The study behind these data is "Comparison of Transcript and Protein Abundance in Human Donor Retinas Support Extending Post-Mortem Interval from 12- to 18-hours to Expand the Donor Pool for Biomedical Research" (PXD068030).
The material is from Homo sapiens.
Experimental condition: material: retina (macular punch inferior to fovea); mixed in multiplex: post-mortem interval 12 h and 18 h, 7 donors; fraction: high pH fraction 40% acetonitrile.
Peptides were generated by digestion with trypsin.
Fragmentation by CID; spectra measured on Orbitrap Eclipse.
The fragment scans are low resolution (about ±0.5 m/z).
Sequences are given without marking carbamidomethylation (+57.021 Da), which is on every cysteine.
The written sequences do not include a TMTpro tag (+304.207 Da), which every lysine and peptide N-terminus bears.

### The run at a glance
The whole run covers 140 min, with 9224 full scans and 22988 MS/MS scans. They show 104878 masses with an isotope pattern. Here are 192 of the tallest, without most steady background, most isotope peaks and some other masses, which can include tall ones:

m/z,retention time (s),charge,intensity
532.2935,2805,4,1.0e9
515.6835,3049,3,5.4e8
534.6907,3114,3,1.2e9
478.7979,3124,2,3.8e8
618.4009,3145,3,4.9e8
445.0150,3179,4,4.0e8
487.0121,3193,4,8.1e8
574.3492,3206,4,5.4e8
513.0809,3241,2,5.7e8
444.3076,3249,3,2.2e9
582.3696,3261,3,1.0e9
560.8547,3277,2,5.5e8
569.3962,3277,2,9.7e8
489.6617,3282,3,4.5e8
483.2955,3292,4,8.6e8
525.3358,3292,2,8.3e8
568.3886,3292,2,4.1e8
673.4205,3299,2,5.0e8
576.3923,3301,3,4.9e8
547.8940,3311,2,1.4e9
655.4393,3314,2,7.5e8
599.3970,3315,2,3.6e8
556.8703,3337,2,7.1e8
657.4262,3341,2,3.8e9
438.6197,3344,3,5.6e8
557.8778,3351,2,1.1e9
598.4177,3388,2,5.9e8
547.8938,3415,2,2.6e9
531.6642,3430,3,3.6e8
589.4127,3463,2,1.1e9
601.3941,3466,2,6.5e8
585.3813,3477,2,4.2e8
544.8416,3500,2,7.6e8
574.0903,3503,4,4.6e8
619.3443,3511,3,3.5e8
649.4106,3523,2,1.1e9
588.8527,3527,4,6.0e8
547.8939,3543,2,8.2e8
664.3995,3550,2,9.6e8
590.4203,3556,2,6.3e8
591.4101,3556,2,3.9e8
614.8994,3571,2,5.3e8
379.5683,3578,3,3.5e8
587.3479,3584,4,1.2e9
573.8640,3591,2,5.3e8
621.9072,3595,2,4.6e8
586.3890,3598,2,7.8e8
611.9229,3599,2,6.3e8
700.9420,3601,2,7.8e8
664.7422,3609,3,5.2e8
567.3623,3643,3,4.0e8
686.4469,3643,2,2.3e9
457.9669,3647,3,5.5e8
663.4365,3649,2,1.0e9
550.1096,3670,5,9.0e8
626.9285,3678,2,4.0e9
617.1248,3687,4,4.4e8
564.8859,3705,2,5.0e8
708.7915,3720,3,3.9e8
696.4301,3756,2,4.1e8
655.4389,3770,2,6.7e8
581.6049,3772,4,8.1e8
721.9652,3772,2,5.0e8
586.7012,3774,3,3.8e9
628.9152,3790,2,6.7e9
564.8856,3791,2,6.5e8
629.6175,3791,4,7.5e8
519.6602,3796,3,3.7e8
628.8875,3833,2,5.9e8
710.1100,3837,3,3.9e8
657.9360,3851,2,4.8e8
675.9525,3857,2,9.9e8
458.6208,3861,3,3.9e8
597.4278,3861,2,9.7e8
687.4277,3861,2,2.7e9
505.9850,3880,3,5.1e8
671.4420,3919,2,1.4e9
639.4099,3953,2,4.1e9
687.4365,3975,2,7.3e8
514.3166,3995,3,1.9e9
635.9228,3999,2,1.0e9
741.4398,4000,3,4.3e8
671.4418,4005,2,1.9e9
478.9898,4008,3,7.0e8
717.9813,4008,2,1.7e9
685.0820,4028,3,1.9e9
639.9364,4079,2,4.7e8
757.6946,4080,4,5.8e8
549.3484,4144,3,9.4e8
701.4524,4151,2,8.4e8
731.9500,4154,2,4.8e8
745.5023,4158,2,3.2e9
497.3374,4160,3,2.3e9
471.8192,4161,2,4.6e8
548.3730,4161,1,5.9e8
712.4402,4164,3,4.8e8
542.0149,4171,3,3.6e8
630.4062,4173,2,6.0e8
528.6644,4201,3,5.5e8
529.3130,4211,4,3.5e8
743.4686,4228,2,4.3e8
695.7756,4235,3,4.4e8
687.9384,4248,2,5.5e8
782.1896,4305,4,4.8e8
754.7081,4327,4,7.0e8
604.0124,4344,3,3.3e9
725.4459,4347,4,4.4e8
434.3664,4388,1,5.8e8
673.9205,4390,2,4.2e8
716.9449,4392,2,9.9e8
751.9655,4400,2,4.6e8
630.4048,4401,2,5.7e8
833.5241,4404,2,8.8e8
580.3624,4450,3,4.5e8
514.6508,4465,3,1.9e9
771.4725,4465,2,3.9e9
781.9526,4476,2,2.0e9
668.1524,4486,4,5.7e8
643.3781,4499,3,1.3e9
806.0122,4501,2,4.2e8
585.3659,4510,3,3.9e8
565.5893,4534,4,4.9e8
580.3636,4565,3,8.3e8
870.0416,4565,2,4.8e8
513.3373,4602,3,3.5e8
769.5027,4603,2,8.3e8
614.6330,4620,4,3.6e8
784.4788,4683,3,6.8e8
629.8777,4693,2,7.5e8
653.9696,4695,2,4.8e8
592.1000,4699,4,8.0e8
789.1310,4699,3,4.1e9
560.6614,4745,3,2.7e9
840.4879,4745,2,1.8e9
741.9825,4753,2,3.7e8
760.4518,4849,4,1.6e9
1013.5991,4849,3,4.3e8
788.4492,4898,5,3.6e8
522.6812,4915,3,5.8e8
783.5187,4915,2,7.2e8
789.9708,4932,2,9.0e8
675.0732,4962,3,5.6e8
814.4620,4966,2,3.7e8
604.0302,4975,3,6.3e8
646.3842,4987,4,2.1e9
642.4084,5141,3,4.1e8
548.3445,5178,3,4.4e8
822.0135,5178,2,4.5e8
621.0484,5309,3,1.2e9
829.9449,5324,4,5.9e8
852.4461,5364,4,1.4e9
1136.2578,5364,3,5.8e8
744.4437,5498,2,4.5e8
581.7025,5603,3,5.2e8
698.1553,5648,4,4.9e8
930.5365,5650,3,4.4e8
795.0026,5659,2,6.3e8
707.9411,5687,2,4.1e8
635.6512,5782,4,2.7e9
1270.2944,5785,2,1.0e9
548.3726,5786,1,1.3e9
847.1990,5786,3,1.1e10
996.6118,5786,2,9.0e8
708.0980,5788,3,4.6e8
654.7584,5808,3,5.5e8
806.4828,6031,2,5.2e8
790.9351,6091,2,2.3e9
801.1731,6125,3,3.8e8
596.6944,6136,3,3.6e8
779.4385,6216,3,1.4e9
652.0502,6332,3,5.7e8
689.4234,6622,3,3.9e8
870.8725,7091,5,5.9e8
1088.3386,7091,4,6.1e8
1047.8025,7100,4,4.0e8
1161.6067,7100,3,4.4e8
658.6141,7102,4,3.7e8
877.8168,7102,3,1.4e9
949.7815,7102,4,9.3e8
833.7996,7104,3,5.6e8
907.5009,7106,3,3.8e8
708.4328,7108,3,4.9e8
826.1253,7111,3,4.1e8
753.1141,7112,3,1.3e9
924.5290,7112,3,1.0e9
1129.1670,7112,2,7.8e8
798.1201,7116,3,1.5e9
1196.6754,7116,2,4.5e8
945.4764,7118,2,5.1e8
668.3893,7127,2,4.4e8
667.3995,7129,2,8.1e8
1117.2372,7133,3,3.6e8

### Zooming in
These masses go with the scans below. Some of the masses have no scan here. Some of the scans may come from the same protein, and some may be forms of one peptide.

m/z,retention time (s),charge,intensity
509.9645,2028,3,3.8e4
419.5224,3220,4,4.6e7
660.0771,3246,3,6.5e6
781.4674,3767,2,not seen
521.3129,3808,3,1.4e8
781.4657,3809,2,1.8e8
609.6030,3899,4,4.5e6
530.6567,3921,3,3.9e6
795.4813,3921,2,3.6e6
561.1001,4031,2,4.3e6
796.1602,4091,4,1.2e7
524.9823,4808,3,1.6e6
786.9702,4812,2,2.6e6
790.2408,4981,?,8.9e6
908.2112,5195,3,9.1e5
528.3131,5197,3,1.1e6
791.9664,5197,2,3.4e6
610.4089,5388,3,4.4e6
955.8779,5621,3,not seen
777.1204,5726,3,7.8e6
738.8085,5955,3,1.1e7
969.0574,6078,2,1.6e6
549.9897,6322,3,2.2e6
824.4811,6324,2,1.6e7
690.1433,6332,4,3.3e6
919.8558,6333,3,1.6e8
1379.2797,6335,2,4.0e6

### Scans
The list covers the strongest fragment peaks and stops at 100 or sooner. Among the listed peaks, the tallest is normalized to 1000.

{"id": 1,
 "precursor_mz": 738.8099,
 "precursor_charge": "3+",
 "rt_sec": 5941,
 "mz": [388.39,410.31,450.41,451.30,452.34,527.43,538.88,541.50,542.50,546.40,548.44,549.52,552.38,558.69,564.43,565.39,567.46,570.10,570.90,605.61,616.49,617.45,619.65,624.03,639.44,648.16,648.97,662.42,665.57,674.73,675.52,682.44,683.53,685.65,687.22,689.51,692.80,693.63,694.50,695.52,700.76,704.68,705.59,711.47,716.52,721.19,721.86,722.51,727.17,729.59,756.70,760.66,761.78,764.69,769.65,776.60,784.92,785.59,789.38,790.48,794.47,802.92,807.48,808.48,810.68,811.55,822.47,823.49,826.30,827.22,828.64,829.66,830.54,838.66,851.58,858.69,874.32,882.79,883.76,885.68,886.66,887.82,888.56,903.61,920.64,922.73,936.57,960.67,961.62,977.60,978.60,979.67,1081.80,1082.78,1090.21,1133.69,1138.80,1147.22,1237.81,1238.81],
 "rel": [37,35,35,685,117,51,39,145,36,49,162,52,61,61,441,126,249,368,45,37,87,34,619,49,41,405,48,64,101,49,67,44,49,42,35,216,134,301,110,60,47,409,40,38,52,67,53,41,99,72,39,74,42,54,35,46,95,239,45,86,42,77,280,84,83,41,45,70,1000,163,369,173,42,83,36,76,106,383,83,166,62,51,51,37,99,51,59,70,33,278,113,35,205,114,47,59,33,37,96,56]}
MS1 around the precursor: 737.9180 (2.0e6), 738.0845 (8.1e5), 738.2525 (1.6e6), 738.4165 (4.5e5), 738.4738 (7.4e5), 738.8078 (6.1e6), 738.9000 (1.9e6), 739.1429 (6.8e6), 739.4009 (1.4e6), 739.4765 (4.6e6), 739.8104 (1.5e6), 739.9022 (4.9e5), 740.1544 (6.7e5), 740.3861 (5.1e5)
Fragment ions: 826.30 -> b14^2+, 451.30 -> y1, 619.65 -> b10^2+, 564.43 -> y2, 704.68 -> b12^2+, 648.16 -> b11^2+, 882.79 -> b15^2+, 828.64 -> b5, 570.10 -> b9^2+, 693.63 -> y3, 807.48 -> y4, 977.60 -> y6, 567.46 -> y8^2+, 1081.80 -> b8, 829.66 -> b5 13C, 885.68 -> b6, 541.50 -> b8^2+, 565.39 -> y2 13C, 452.34 -> y1 13C, 1082.78 -> b8 13C, 978.60 -> y6 13C, 694.50 -> y3 13C, 665.57 -> y10^2+, 920.64 -> y5, 1237.81 -> b10, 616.49 -> b3, 790.48 -> y4-NH3, 808.48 -> y4 13C, 810.68 -> b5-H2O, 729.59 -> b4, 675.52 -> y3-H2O, 886.66 -> b6 13C, 1133.69 -> y8, 1238.81 -> b10 13C, 546.40 -> y2-H2O, 811.55 -> b5-H2O 13C, 903.61 -> y5-NH3, 617.45 -> b3 13C, 1138.80 -> b9
Putative IDs:
- LVVLVGPVGVGLNELK (prob. 0.99)

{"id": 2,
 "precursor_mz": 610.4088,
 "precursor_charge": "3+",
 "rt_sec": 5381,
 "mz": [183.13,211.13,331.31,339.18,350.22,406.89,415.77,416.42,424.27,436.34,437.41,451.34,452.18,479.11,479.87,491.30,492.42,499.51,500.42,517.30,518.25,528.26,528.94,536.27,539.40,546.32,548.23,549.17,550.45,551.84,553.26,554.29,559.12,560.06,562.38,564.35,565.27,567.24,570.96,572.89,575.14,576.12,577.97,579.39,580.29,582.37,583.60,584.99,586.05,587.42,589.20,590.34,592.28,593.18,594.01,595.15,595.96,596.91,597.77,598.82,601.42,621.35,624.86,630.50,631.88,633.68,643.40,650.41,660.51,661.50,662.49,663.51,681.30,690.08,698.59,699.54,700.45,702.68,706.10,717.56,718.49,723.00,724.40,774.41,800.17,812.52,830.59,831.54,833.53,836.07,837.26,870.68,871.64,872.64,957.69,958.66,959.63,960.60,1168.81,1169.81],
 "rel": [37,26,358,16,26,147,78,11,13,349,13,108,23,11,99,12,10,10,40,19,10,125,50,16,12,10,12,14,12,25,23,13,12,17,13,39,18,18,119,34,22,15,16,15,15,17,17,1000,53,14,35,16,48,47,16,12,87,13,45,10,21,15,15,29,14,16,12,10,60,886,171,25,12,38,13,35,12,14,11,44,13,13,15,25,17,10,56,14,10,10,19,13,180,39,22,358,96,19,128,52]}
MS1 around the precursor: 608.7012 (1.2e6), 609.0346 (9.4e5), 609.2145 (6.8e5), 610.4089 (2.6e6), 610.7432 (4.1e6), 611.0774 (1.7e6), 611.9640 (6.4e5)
Fragment ions: 584.99 -> b8^2+, 661.50 -> y3, 958.66 -> b6, 331.31 -> y3^2+, 436.34 -> y5^2+, 871.64 -> y5, 662.49 -> y3 13C, 406.89 -> b5-H2O^2+, 1168.81 -> b8, 528.26 -> b7^2+, 451.34 -> y1, 479.87 -> b6^2+, 959.63 -> b6 13C, 415.77 -> b5^2+, 830.59 -> b5, 1169.81 -> b8 13C, 717.56 -> b4, 872.64 -> y5 13C, 564.35 -> y2, 690.08 -> b10^2+, 699.54 -> b4-H2O, 630.50 -> b3, 452.18 -> y1 13C, 565.27 -> y2 13C, 831.54 -> b5 13C, 718.49 -> b4 13C, 700.45 -> b4-H2O 13C
Putative IDs:
- LVLSLQPIPLK (prob. 0.99)

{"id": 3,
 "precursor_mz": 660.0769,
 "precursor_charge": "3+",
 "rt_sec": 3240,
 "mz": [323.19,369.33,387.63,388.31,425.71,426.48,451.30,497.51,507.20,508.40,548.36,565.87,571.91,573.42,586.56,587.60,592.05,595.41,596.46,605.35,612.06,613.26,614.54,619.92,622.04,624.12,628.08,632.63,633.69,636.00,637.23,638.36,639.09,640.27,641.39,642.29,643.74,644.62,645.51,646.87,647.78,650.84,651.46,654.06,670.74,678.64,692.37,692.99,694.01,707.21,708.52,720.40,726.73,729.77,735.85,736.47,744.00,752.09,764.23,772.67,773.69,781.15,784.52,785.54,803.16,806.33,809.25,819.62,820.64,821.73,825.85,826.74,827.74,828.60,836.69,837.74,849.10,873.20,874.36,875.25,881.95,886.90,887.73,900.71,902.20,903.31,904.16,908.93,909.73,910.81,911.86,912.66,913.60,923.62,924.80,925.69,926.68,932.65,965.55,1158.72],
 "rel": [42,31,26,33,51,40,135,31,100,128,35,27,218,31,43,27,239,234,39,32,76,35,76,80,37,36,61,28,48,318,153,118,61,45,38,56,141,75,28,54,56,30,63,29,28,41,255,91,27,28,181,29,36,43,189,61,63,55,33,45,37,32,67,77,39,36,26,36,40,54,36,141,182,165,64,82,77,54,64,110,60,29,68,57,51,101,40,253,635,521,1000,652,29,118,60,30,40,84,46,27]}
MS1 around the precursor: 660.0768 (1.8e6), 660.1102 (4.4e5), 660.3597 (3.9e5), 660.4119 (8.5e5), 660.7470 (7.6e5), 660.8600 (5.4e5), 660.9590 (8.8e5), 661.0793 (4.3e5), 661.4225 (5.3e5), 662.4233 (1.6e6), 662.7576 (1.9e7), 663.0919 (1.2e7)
Fragment ions: 636.00 -> b5^2+, 692.37 -> b6^2+, 595.41 -> y3, 571.91 -> b4^2+, 735.85 -> b7^2+, 708.52 -> y4, 451.30 -> y1, 508.40 -> y2, 836.69 -> y5, 965.55 -> y6, 596.46 -> y3 13C
Putative IDs:
- KLYEQLSGK (prob. 0.99)

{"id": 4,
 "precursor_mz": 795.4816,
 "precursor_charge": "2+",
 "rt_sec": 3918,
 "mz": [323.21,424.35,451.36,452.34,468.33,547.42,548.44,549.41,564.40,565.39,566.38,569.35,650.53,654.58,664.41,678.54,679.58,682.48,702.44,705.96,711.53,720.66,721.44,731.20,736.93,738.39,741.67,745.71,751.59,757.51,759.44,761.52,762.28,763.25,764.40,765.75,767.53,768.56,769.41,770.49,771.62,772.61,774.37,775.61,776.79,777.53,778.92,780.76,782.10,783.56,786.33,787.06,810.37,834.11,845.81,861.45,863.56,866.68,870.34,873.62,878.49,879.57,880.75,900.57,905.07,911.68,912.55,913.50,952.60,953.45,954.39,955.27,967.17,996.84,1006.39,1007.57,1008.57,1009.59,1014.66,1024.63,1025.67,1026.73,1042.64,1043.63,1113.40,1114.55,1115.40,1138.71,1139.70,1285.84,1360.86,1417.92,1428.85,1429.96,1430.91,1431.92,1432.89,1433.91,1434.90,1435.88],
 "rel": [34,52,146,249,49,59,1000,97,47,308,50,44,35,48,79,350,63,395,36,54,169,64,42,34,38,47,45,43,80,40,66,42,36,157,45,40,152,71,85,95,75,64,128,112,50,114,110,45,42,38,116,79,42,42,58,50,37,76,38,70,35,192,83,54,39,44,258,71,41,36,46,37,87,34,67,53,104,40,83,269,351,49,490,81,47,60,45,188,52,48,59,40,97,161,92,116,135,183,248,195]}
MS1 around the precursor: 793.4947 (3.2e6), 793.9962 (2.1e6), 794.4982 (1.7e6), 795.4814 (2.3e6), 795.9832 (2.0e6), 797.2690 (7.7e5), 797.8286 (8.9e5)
Fragment ions: 548.44 -> y2, 1042.64 -> b6, 1025.67 -> y6, 678.54 -> b3, 565.39 -> b2, 1024.63 -> b6-H2O, 912.55 -> y5, 452.34 -> b1, 879.57 -> b5, 1138.71 -> y7, 711.53 -> y3, 451.36 -> y1, 786.33 -> p-H2O^2+, 1008.57 -> y6-NH3, 549.41 -> y2 13C, 1014.66 -> a6, 880.75 -> b5 13C, 1043.63 -> b6 13C, 913.50 -> y5 13C, 679.58 -> b3 13C, 547.42 -> b2-H2O, 424.35 -> a1, 1139.70 -> b7, 566.38 -> b2 13C, 1026.73 -> y6 13C, 1009.59 -> y6-NH3 13C, 650.53 -> a3
Putative IDs:
- FIINSYPK (prob. 0.95)

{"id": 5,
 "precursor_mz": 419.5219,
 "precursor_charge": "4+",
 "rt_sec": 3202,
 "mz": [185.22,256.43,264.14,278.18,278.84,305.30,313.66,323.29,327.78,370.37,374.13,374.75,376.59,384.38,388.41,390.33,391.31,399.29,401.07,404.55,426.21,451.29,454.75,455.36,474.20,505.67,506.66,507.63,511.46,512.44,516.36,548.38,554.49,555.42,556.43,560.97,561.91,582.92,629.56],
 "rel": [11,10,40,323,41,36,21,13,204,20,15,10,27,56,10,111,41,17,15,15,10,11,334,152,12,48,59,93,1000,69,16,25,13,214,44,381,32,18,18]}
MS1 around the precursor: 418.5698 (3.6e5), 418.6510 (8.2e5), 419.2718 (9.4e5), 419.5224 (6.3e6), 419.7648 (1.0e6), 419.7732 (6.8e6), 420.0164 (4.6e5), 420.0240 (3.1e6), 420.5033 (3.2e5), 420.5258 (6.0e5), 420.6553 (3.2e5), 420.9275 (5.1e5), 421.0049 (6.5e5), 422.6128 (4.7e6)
Fragment ions: 511.46 -> y6^2+, 560.97 -> y7^2+, 454.75 -> y5^2+, 278.18 -> b2^2+, 555.42 -> b2, 327.78 -> b3^2+, 390.33 -> a1, 384.38 -> b4^2+, 556.43 -> b2 13C, 548.38 -> y2
Putative IDs:
- IHVLGFRPK (prob. 0.99)

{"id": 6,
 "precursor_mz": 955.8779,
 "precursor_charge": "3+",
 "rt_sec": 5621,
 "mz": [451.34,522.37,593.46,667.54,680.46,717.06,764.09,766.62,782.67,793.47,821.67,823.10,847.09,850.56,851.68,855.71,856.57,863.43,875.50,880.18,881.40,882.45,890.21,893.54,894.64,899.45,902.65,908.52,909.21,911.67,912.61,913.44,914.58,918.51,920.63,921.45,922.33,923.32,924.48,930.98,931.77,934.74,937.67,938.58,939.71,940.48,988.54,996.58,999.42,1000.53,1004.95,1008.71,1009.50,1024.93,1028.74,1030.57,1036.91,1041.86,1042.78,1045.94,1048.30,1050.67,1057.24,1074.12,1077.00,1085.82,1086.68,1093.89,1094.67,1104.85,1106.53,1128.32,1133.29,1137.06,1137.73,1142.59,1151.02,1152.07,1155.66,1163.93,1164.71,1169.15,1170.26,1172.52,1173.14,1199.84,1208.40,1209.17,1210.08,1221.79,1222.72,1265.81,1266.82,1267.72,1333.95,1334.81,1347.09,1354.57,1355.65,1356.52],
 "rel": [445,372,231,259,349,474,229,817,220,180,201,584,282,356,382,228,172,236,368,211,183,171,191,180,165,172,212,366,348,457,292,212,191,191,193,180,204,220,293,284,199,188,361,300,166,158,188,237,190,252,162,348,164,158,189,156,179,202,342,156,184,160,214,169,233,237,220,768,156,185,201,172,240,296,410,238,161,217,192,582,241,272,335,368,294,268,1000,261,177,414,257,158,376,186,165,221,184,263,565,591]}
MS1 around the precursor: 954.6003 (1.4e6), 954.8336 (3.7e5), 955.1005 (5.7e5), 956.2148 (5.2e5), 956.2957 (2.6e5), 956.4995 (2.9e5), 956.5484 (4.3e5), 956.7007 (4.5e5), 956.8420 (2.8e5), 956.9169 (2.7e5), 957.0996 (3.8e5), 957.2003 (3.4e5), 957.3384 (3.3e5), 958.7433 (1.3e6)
Fragment ions: 1208.40 -> b23^2+, 766.62 -> b12^2+, 1093.89 -> b20^2+, 823.10 -> b13^2+, 717.06 -> b11^2+, 451.34 -> y1, 1221.79 -> y11, 851.68 -> b14^2+, 522.37 -> y2, 1172.52 -> b22^2+, 908.52 -> b16^2+, 937.67 -> y7, 850.56 -> y6, 680.46 -> y4, 1008.71 -> b18^2+, 667.54 -> b10^2+, 1222.72 -> y11 13C, 1164.71 -> y10, 593.46 -> y3, 1334.81 -> y12, 880.18 -> b15^2+, 793.47 -> y5, 1050.67 -> y8
Putative IDs:
- ASIAGHMFDVVVIGGGISGLSAAK (prob. 0.99)

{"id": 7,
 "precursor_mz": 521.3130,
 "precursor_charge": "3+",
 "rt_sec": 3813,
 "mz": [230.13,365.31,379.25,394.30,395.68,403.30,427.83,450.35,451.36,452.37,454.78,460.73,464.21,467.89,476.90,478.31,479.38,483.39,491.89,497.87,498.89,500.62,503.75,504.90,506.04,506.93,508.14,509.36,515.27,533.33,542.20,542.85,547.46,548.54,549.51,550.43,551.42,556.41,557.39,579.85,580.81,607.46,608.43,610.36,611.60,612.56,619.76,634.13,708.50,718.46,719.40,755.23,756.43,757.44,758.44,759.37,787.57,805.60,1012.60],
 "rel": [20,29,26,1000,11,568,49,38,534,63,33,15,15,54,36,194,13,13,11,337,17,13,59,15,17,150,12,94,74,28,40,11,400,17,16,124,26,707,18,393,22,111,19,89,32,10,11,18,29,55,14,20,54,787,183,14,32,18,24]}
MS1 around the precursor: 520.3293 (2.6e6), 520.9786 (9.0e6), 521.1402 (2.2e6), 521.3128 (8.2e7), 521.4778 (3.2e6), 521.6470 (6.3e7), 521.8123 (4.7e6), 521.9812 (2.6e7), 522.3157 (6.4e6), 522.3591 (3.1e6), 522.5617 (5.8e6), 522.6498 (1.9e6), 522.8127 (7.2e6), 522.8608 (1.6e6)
Fragment ions: 394.30 -> y5-H2O^2+, 757.44 -> b4, 556.41 -> b8^2+, 403.30 -> y5^2+, 451.36 -> y1, 547.46 -> b8-H2O^2+, 497.87 -> b7-H2O^2+, 478.31 -> b6^2+, 758.44 -> b4 13C, 506.93 -> b7^2+, 550.43 -> y2, 607.46 -> y3, 610.36 -> b3, 452.37 -> y1 13C, 467.89 -> y6-H2O^2+, 427.83 -> b5^2+, 476.90 -> y6^2+, 787.57 -> y5-H2O, 708.50 -> y4, 533.33 -> y2-NH3, 379.25 -> b4^2+, 551.42 -> y2 13C, 1012.60 -> b7, 608.43 -> y3 13C
Putative IDs:
- SAFFPTGVK (prob. 0.99)

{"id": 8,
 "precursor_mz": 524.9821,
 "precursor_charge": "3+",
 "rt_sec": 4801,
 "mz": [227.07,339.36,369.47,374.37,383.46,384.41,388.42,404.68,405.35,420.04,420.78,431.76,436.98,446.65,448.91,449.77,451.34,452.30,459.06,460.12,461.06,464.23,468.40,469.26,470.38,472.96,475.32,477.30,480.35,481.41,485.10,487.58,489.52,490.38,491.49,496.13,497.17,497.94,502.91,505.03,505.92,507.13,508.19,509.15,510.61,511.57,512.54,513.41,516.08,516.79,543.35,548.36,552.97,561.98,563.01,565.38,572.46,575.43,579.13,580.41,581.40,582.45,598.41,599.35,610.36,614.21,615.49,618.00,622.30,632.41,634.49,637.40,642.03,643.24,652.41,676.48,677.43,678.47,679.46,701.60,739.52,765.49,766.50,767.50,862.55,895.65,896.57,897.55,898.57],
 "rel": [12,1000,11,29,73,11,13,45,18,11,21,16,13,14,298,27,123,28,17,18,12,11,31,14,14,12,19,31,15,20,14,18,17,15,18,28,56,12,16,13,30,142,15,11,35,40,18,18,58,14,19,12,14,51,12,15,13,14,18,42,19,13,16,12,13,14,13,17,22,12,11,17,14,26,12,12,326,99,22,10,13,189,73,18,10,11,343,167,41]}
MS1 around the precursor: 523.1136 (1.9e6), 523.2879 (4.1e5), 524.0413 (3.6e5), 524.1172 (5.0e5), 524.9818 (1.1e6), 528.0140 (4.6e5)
Fragment ions: 339.36 -> y3^2+, 896.57 -> b5, 677.43 -> y3, 448.91 -> b5^2+, 765.49 -> b4, 897.55 -> b5 13C, 451.34 -> y1, 678.47 -> y3 13C, 766.50 -> b4 13C, 383.46 -> b4^2+, 561.98 -> b7^2+, 404.68 -> y4^2+, 580.41 -> y2, 374.37 -> b4-H2O^2+, 581.40 -> y2 13C
Putative IDs:
- IFSLMPEK (prob. 0.99)

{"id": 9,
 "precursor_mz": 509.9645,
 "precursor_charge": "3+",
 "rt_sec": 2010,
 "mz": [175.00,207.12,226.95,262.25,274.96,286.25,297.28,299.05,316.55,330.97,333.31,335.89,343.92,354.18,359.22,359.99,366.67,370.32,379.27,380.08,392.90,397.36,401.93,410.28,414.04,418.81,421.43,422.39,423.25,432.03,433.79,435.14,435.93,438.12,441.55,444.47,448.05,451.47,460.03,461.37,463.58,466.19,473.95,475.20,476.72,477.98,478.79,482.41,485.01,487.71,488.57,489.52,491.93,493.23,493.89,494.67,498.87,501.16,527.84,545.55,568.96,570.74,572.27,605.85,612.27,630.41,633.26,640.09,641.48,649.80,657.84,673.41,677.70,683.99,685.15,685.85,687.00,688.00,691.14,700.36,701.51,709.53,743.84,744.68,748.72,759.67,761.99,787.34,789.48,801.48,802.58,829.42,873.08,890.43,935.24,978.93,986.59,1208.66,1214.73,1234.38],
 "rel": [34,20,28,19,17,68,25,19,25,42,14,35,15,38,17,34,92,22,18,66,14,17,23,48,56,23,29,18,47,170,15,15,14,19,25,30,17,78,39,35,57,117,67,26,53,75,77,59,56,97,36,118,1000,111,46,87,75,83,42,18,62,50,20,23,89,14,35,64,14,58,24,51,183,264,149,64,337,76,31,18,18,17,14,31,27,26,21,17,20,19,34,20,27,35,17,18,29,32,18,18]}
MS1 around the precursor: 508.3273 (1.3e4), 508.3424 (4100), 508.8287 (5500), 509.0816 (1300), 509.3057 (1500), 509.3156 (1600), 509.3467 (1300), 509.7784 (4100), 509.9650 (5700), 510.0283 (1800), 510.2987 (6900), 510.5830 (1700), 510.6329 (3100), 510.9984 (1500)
Fragment ions: -
Putative IDs: unidentified

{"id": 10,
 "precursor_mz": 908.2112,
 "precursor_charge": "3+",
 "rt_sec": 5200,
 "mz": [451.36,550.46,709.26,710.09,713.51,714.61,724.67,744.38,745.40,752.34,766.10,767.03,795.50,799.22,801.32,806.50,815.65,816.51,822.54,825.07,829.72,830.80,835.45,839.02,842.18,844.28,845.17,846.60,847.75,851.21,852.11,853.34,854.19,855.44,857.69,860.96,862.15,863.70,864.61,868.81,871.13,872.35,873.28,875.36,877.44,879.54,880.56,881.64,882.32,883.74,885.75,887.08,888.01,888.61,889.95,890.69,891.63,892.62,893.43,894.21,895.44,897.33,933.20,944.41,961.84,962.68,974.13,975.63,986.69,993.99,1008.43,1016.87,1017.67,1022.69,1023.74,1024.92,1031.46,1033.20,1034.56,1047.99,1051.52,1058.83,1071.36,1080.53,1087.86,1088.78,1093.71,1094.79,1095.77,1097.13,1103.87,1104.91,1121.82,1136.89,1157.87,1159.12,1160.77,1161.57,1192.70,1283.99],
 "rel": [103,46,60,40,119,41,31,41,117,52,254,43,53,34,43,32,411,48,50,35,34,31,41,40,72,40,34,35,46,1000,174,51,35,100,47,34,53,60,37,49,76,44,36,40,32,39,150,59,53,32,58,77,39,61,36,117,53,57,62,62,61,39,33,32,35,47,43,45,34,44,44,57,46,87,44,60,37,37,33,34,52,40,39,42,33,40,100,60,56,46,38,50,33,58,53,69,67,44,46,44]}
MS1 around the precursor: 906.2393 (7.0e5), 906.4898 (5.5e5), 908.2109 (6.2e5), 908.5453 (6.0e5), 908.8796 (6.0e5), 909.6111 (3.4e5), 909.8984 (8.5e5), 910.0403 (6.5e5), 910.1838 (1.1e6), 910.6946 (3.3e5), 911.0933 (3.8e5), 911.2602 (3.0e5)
Fragment ions: 851.21 -> b13^2+, 815.65 -> b12^2+, 766.10 -> b11^2+, 713.51 -> y3, 890.69 -> a5, 451.36 -> y1, 1093.71 -> y7, 1022.69 -> y6, 1094.79 -> y7 13C, 550.46 -> y2, 1192.70 -> y8, 1023.74 -> y6 13C, 714.61 -> y3 13C
Putative IDs:
- LLSYHVSAQNLVAIPVYVK (prob. 0.98)

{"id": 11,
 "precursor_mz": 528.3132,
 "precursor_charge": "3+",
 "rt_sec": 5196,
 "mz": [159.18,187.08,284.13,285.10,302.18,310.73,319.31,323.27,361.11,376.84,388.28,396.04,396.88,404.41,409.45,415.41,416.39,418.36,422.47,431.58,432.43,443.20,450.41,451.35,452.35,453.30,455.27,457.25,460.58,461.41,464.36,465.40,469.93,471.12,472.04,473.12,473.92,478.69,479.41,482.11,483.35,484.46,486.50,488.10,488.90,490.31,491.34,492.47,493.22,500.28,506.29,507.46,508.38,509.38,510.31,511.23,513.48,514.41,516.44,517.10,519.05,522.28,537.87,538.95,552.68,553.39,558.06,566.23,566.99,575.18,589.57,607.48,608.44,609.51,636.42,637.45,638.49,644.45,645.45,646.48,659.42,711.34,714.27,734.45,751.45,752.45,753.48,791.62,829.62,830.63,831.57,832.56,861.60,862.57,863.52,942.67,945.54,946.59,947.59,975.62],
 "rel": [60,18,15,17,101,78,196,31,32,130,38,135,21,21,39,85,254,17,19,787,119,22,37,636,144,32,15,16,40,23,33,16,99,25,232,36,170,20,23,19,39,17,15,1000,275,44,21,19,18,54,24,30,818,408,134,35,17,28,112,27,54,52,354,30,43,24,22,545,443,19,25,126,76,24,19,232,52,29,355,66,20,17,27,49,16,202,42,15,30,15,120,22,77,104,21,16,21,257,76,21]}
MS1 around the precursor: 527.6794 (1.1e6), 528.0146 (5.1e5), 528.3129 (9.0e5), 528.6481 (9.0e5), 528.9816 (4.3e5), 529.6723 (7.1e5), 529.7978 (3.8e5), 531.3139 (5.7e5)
Fragment ions: 451.35 -> y1, 645.45 -> b3, 946.59 -> b5, 416.39 -> b4^2+, 637.45 -> y2, 752.45 -> y3, 319.31 -> y2^2+, 473.92 -> b5^2+, 452.35 -> y1 13C, 376.84 -> y3^2+, 831.57 -> b4, 469.93 -> y4^2+, 947.59 -> b5 13C, 646.48 -> b3 13C, 159.18 -> imm(W), 638.49 -> y2 13C, 734.45 -> y3-H2O, 753.48 -> y3 13C, 514.41 -> b2-H2O, 832.56 -> b4 13C
Putative IDs:
- LNIWDWK (prob. 0.90)

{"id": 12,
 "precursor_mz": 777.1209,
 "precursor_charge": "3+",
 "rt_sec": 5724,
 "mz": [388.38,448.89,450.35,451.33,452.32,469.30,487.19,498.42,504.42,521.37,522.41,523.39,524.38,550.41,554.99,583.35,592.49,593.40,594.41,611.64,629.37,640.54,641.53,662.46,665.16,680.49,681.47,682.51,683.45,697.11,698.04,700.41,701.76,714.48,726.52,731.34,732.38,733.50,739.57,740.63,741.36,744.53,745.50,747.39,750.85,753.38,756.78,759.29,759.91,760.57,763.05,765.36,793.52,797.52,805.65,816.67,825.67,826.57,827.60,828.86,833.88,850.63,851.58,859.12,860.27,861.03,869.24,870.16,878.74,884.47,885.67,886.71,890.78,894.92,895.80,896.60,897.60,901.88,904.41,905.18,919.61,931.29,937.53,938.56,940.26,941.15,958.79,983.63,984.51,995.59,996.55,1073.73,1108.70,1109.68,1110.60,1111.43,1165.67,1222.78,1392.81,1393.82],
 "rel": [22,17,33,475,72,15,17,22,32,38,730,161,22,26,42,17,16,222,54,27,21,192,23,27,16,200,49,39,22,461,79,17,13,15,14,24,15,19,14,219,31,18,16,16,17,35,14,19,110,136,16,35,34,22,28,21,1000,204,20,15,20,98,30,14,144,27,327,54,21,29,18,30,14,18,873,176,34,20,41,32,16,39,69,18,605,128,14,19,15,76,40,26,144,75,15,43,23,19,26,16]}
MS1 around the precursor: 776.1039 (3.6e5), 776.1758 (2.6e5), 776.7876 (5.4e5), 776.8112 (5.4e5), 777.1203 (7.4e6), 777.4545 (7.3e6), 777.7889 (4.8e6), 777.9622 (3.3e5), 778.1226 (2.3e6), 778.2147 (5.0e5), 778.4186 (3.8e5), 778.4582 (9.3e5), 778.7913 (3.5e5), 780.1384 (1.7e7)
Against scan 6, this peptide measures about 536.27 Da lighter. Shared peaks include scan 6's y1, y2, y3, y4, y5, y6 and y7. Moved by the same mass, divided by the ion's charge: that scan's b16^2+ to 640.54 (b10^2+ here), b18^2+ to 740.63 (b12^2+ here), b20^2+ to 825.67 (b14^2+ here), b23^2+ to 940.26 (b17^2+ here).
Fragment ions: 825.67 -> b14^2+, 895.80 -> b16-H2O^2+, 522.41 -> y2, 940.26 -> b17^2+, 451.33 -> y1, 697.11 -> b11^2+, 869.24 -> b15^2+, 593.40 -> y3, 740.63 -> b12^2+, 680.49 -> y4, 640.54 -> b10^2+, 523.39 -> y2 13C, 860.27 -> b15-H2O^2+, 1108.70 -> b7, 759.91 -> b13-H2O^2+, 850.63 -> y6, 995.59 -> b6, 1109.68 -> b7 13C, 452.32 -> y1 13C, 937.53 -> y7, 594.41 -> y3 13C, 681.47 -> y4 13C, 996.55 -> b6 13C, 793.52 -> y5, 504.42 -> y2-H2O, 851.58 -> y6 13C, 662.46 -> y4-H2O, 1392.81 -> b11, 1165.67 -> b8, 797.52 -> b4, 938.56 -> y7 13C, 1393.82 -> b11 13C
Putative IDs:
- MFDVVVIGGGISGLSAAK (prob. 0.99)

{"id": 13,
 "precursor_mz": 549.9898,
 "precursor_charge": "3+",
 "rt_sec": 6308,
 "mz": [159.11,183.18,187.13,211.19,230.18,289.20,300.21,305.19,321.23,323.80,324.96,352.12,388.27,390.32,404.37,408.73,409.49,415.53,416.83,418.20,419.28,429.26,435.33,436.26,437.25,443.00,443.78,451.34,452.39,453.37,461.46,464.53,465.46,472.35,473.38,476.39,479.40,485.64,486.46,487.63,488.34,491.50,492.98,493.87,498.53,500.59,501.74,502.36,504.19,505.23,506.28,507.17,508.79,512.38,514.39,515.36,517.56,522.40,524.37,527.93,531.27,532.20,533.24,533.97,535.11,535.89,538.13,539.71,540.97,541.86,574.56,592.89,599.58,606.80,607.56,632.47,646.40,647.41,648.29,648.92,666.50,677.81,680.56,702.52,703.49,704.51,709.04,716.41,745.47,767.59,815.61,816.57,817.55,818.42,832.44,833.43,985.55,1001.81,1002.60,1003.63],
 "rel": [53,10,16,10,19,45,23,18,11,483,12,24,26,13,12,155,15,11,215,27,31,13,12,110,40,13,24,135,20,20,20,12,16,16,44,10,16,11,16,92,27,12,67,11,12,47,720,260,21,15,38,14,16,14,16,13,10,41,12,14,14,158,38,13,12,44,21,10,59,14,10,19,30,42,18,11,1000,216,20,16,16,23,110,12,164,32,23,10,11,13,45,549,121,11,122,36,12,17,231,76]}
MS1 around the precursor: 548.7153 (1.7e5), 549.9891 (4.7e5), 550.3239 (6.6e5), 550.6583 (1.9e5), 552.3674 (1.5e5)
Fragment ions: 646.40 -> y6, 501.74 -> b6^2+, 816.57 -> b5, 323.80 -> y6^2+, 1002.60 -> b6, 647.41 -> y6 13C, 416.83 -> y7^2+, 703.49 -> b4, 832.44 -> y7, 817.55 -> b5 13C, 436.26 -> y4, 680.56 -> b9^2+, 1003.63 -> b6 13C, 159.11 -> imm(W), 289.20 -> y3, 473.38 -> y8^2+, 606.80 -> b8^2+, 437.25 -> y4 13C, 833.43 -> y7 13C, 704.51 -> b4 13C, 419.28 -> y4-NH3, 418.20 -> y4-H2O, 709.04 -> b10^2+
Putative IDs:
- VLGELWPLFGGR (prob. 0.99)

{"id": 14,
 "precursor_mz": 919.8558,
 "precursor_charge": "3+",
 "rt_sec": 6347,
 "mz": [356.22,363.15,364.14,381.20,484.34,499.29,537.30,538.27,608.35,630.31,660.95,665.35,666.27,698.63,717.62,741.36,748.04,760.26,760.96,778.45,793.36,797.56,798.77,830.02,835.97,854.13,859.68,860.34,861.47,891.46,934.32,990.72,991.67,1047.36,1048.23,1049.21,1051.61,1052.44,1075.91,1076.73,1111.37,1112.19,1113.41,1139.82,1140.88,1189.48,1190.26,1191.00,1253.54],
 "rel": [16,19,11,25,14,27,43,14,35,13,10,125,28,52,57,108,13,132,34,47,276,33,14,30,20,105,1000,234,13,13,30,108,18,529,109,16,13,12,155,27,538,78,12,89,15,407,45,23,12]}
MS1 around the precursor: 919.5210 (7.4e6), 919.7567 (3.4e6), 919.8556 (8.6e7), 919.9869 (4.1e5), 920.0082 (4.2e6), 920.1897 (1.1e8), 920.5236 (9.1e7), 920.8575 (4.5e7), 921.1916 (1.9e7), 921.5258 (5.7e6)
Fragment ions: 1111.37 -> b15^2+, 1047.36 -> b13^2+, 1189.48 -> b17^2+, 1075.91 -> b14^2+, 665.35 -> y7, 990.72 -> b12^2+, 854.13 -> b10^2+, 1139.82 -> b16^2+, 778.45 -> y8, 608.35 -> y6, 797.56 -> b9^2+, 934.32 -> b11^2+, 666.27 -> y7 13C, 499.29 -> b3^2+, 381.20 -> y3
Putative IDs:
- FLKPPSSEVLCILGAGVQAY (prob. 0.99)

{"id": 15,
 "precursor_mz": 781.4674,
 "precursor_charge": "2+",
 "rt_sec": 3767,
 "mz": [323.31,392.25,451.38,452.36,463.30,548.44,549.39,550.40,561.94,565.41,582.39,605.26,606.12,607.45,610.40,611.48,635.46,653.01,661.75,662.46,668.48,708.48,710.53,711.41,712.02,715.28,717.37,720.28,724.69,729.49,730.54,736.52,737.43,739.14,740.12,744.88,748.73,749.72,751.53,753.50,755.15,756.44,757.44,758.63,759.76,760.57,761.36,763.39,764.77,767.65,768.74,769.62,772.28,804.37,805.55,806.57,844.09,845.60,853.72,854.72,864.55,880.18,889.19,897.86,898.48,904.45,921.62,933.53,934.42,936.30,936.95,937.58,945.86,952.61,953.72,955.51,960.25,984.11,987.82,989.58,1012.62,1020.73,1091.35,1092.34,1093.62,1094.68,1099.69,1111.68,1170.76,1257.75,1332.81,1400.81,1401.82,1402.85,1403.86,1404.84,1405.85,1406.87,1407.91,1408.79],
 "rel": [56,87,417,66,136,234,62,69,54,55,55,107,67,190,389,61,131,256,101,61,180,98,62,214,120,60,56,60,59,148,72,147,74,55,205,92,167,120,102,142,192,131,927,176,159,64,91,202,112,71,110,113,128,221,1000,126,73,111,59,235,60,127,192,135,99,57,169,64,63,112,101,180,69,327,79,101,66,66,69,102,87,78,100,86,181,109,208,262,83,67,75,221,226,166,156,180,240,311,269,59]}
The same neutral mass as scan 7, at another charge. Shared peaks include scan 7's b3, b4, b7, y1, y2, y3 and y4.
Fragment ions: 805.55 -> y5, 757.44 -> b4, 451.38 -> y1, 610.40 -> b3, 952.61 -> y6, 1111.68 -> b8, 1099.69 -> y7, 607.45 -> y3, 1093.62 -> b8-H2O, 937.58 -> b6-H2O, 758.63 -> b4 13C, 729.49 -> a4, 463.30 -> b2, 806.57 -> y5 13C, 1094.68 -> b8-H2O 13C, 955.51 -> b6, 708.48 -> y4, 1012.62 -> b7, 392.25 -> b1, 1170.76 -> y8, 953.72 -> y6 13C, 550.40 -> y2, 452.36 -> y1 13C, 611.48 -> b3 13C, 582.39 -> a3
Putative IDs:
- SAFFPTGVK (prob. 0.99)

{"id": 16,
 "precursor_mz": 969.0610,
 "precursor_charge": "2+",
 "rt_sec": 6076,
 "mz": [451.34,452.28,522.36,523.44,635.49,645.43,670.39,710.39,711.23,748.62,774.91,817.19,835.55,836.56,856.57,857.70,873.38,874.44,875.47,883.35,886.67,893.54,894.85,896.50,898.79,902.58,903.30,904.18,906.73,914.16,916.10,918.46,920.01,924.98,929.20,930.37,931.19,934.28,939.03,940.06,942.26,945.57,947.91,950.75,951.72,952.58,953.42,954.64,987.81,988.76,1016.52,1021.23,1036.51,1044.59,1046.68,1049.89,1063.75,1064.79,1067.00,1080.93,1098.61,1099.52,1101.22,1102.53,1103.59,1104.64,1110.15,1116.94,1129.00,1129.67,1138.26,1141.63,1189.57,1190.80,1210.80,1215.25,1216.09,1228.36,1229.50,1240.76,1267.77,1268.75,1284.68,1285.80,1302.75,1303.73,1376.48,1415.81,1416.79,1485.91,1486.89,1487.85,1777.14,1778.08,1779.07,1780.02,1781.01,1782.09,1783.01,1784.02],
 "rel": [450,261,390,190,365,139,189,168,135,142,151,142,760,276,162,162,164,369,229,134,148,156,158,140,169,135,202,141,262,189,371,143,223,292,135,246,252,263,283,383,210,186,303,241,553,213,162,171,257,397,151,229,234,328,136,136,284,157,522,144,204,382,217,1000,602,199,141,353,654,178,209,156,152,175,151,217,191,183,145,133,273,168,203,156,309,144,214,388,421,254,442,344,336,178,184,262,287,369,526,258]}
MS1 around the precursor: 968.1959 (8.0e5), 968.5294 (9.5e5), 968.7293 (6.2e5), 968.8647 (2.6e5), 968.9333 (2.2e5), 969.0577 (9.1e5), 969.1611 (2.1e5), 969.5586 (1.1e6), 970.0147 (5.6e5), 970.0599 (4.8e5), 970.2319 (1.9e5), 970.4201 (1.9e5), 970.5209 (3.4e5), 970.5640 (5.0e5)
Fragment ions: 1102.53 -> b7, 835.55 -> y5, 1103.59 -> b7 13C, 451.34 -> y1, 1486.89 -> b11, 1416.79 -> b10 13C, 522.36 -> y2, 1415.81 -> b10, 874.44 -> b5, 635.49 -> y3, 1487.85 -> b11 13C, 1302.75 -> b9, 1063.75 -> y7, 836.56 -> y5 13C, 1267.77 -> y9, 452.28 -> b1, 1485.91 -> y11, 950.75 -> y6, 875.47 -> b5 13C, 1284.68 -> b9-H2O, 670.39 -> b3, 1268.75 -> y9 13C, 1064.79 -> y7 13C, 1285.80 -> b9-H2O 13C, 1189.57 -> b8, 1210.80 -> y8, 1303.73 -> b9 13C, 748.62 -> y4, 1046.68 -> y7-NH3
Putative IDs:
- FSMGFIDSIIAK (prob. 0.99)

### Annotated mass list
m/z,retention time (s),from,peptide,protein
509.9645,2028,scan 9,not assigned,-
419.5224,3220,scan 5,IHVLGFRPK,IMPG1
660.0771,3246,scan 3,KLYEQLSGK,PEBP1
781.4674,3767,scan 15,SAFFPTGVK,IMPG1
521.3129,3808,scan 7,SAFFPTGVK,IMPG1
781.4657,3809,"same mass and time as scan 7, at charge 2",SAFFPTGVK,IMPG1
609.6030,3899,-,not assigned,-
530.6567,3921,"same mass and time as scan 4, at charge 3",FIINSYPK,PTCD3
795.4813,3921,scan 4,FIINSYPK,PTCD3
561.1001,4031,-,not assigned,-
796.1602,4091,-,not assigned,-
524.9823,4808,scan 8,IFSLMPEK,PTCD3
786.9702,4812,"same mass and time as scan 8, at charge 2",IFSLMPEK,PTCD3
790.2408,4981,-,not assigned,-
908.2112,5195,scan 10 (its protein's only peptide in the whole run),LLSYHVSAQNLVAIPVYVK,AP3M2 (rests on one peptide)
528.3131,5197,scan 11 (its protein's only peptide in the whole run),LNIWDWK,CDC40 (rests on one peptide)
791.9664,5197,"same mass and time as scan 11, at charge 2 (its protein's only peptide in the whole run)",LNIWDWK,CDC40 (rests on one peptide)
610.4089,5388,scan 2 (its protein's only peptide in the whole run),LVLSLQPIPLK,XPC (rests on one peptide)
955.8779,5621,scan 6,ASIAGHMFDVVVIGGGISGLSAAK,MAOA
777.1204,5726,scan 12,MFDVVVIGGGISGLSAAK,MAOA
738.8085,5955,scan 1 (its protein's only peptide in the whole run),LVVLVGPVGVGLNELK,MPP7 (rests on one peptide)
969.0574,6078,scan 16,FSMGFIDSIIAK,ABCD3
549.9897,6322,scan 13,VLGELWPLFGGR,ABCD3
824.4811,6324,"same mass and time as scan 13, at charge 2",VLGELWPLFGGR,ABCD3
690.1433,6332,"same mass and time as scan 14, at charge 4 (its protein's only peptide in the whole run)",FLKPPSSEVLCILGAGVQAY,CRYM (rests on one peptide)
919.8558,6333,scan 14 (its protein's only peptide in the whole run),FLKPPSSEVLCILGAGVQAY,CRYM (rests on one peptide)
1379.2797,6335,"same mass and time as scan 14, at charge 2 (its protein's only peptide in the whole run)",FLKPPSSEVLCILGAGVQAY,CRYM (rests on one peptide)

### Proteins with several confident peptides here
- Scans 4 and 8: 2 peptides of Small ribosomal subunit protein mS39 (PTCD3, Q96EY7). These scans cover residues 119-126 and 247-254 of its 689 residues.
- Scans 5, 7 and 15: 2 peptides of Interphotoreceptor matrix proteoglycan 1 (IMPG1, Q17R60). These scans cover residues 71-79 and 283-291 of its 797 residues.
- Scans 6 and 12: 2 peptides of Amine oxidase [flavin-containing] A (MAOA, P21397). These scans cover residues 7-30 of its 527 residues.
- Scans 13 and 16: 2 peptides of ATP-binding cassette sub-family D member 3 (ABCD3, P28288). These scans cover residues 311-322 and 485-496 of its 659 residues.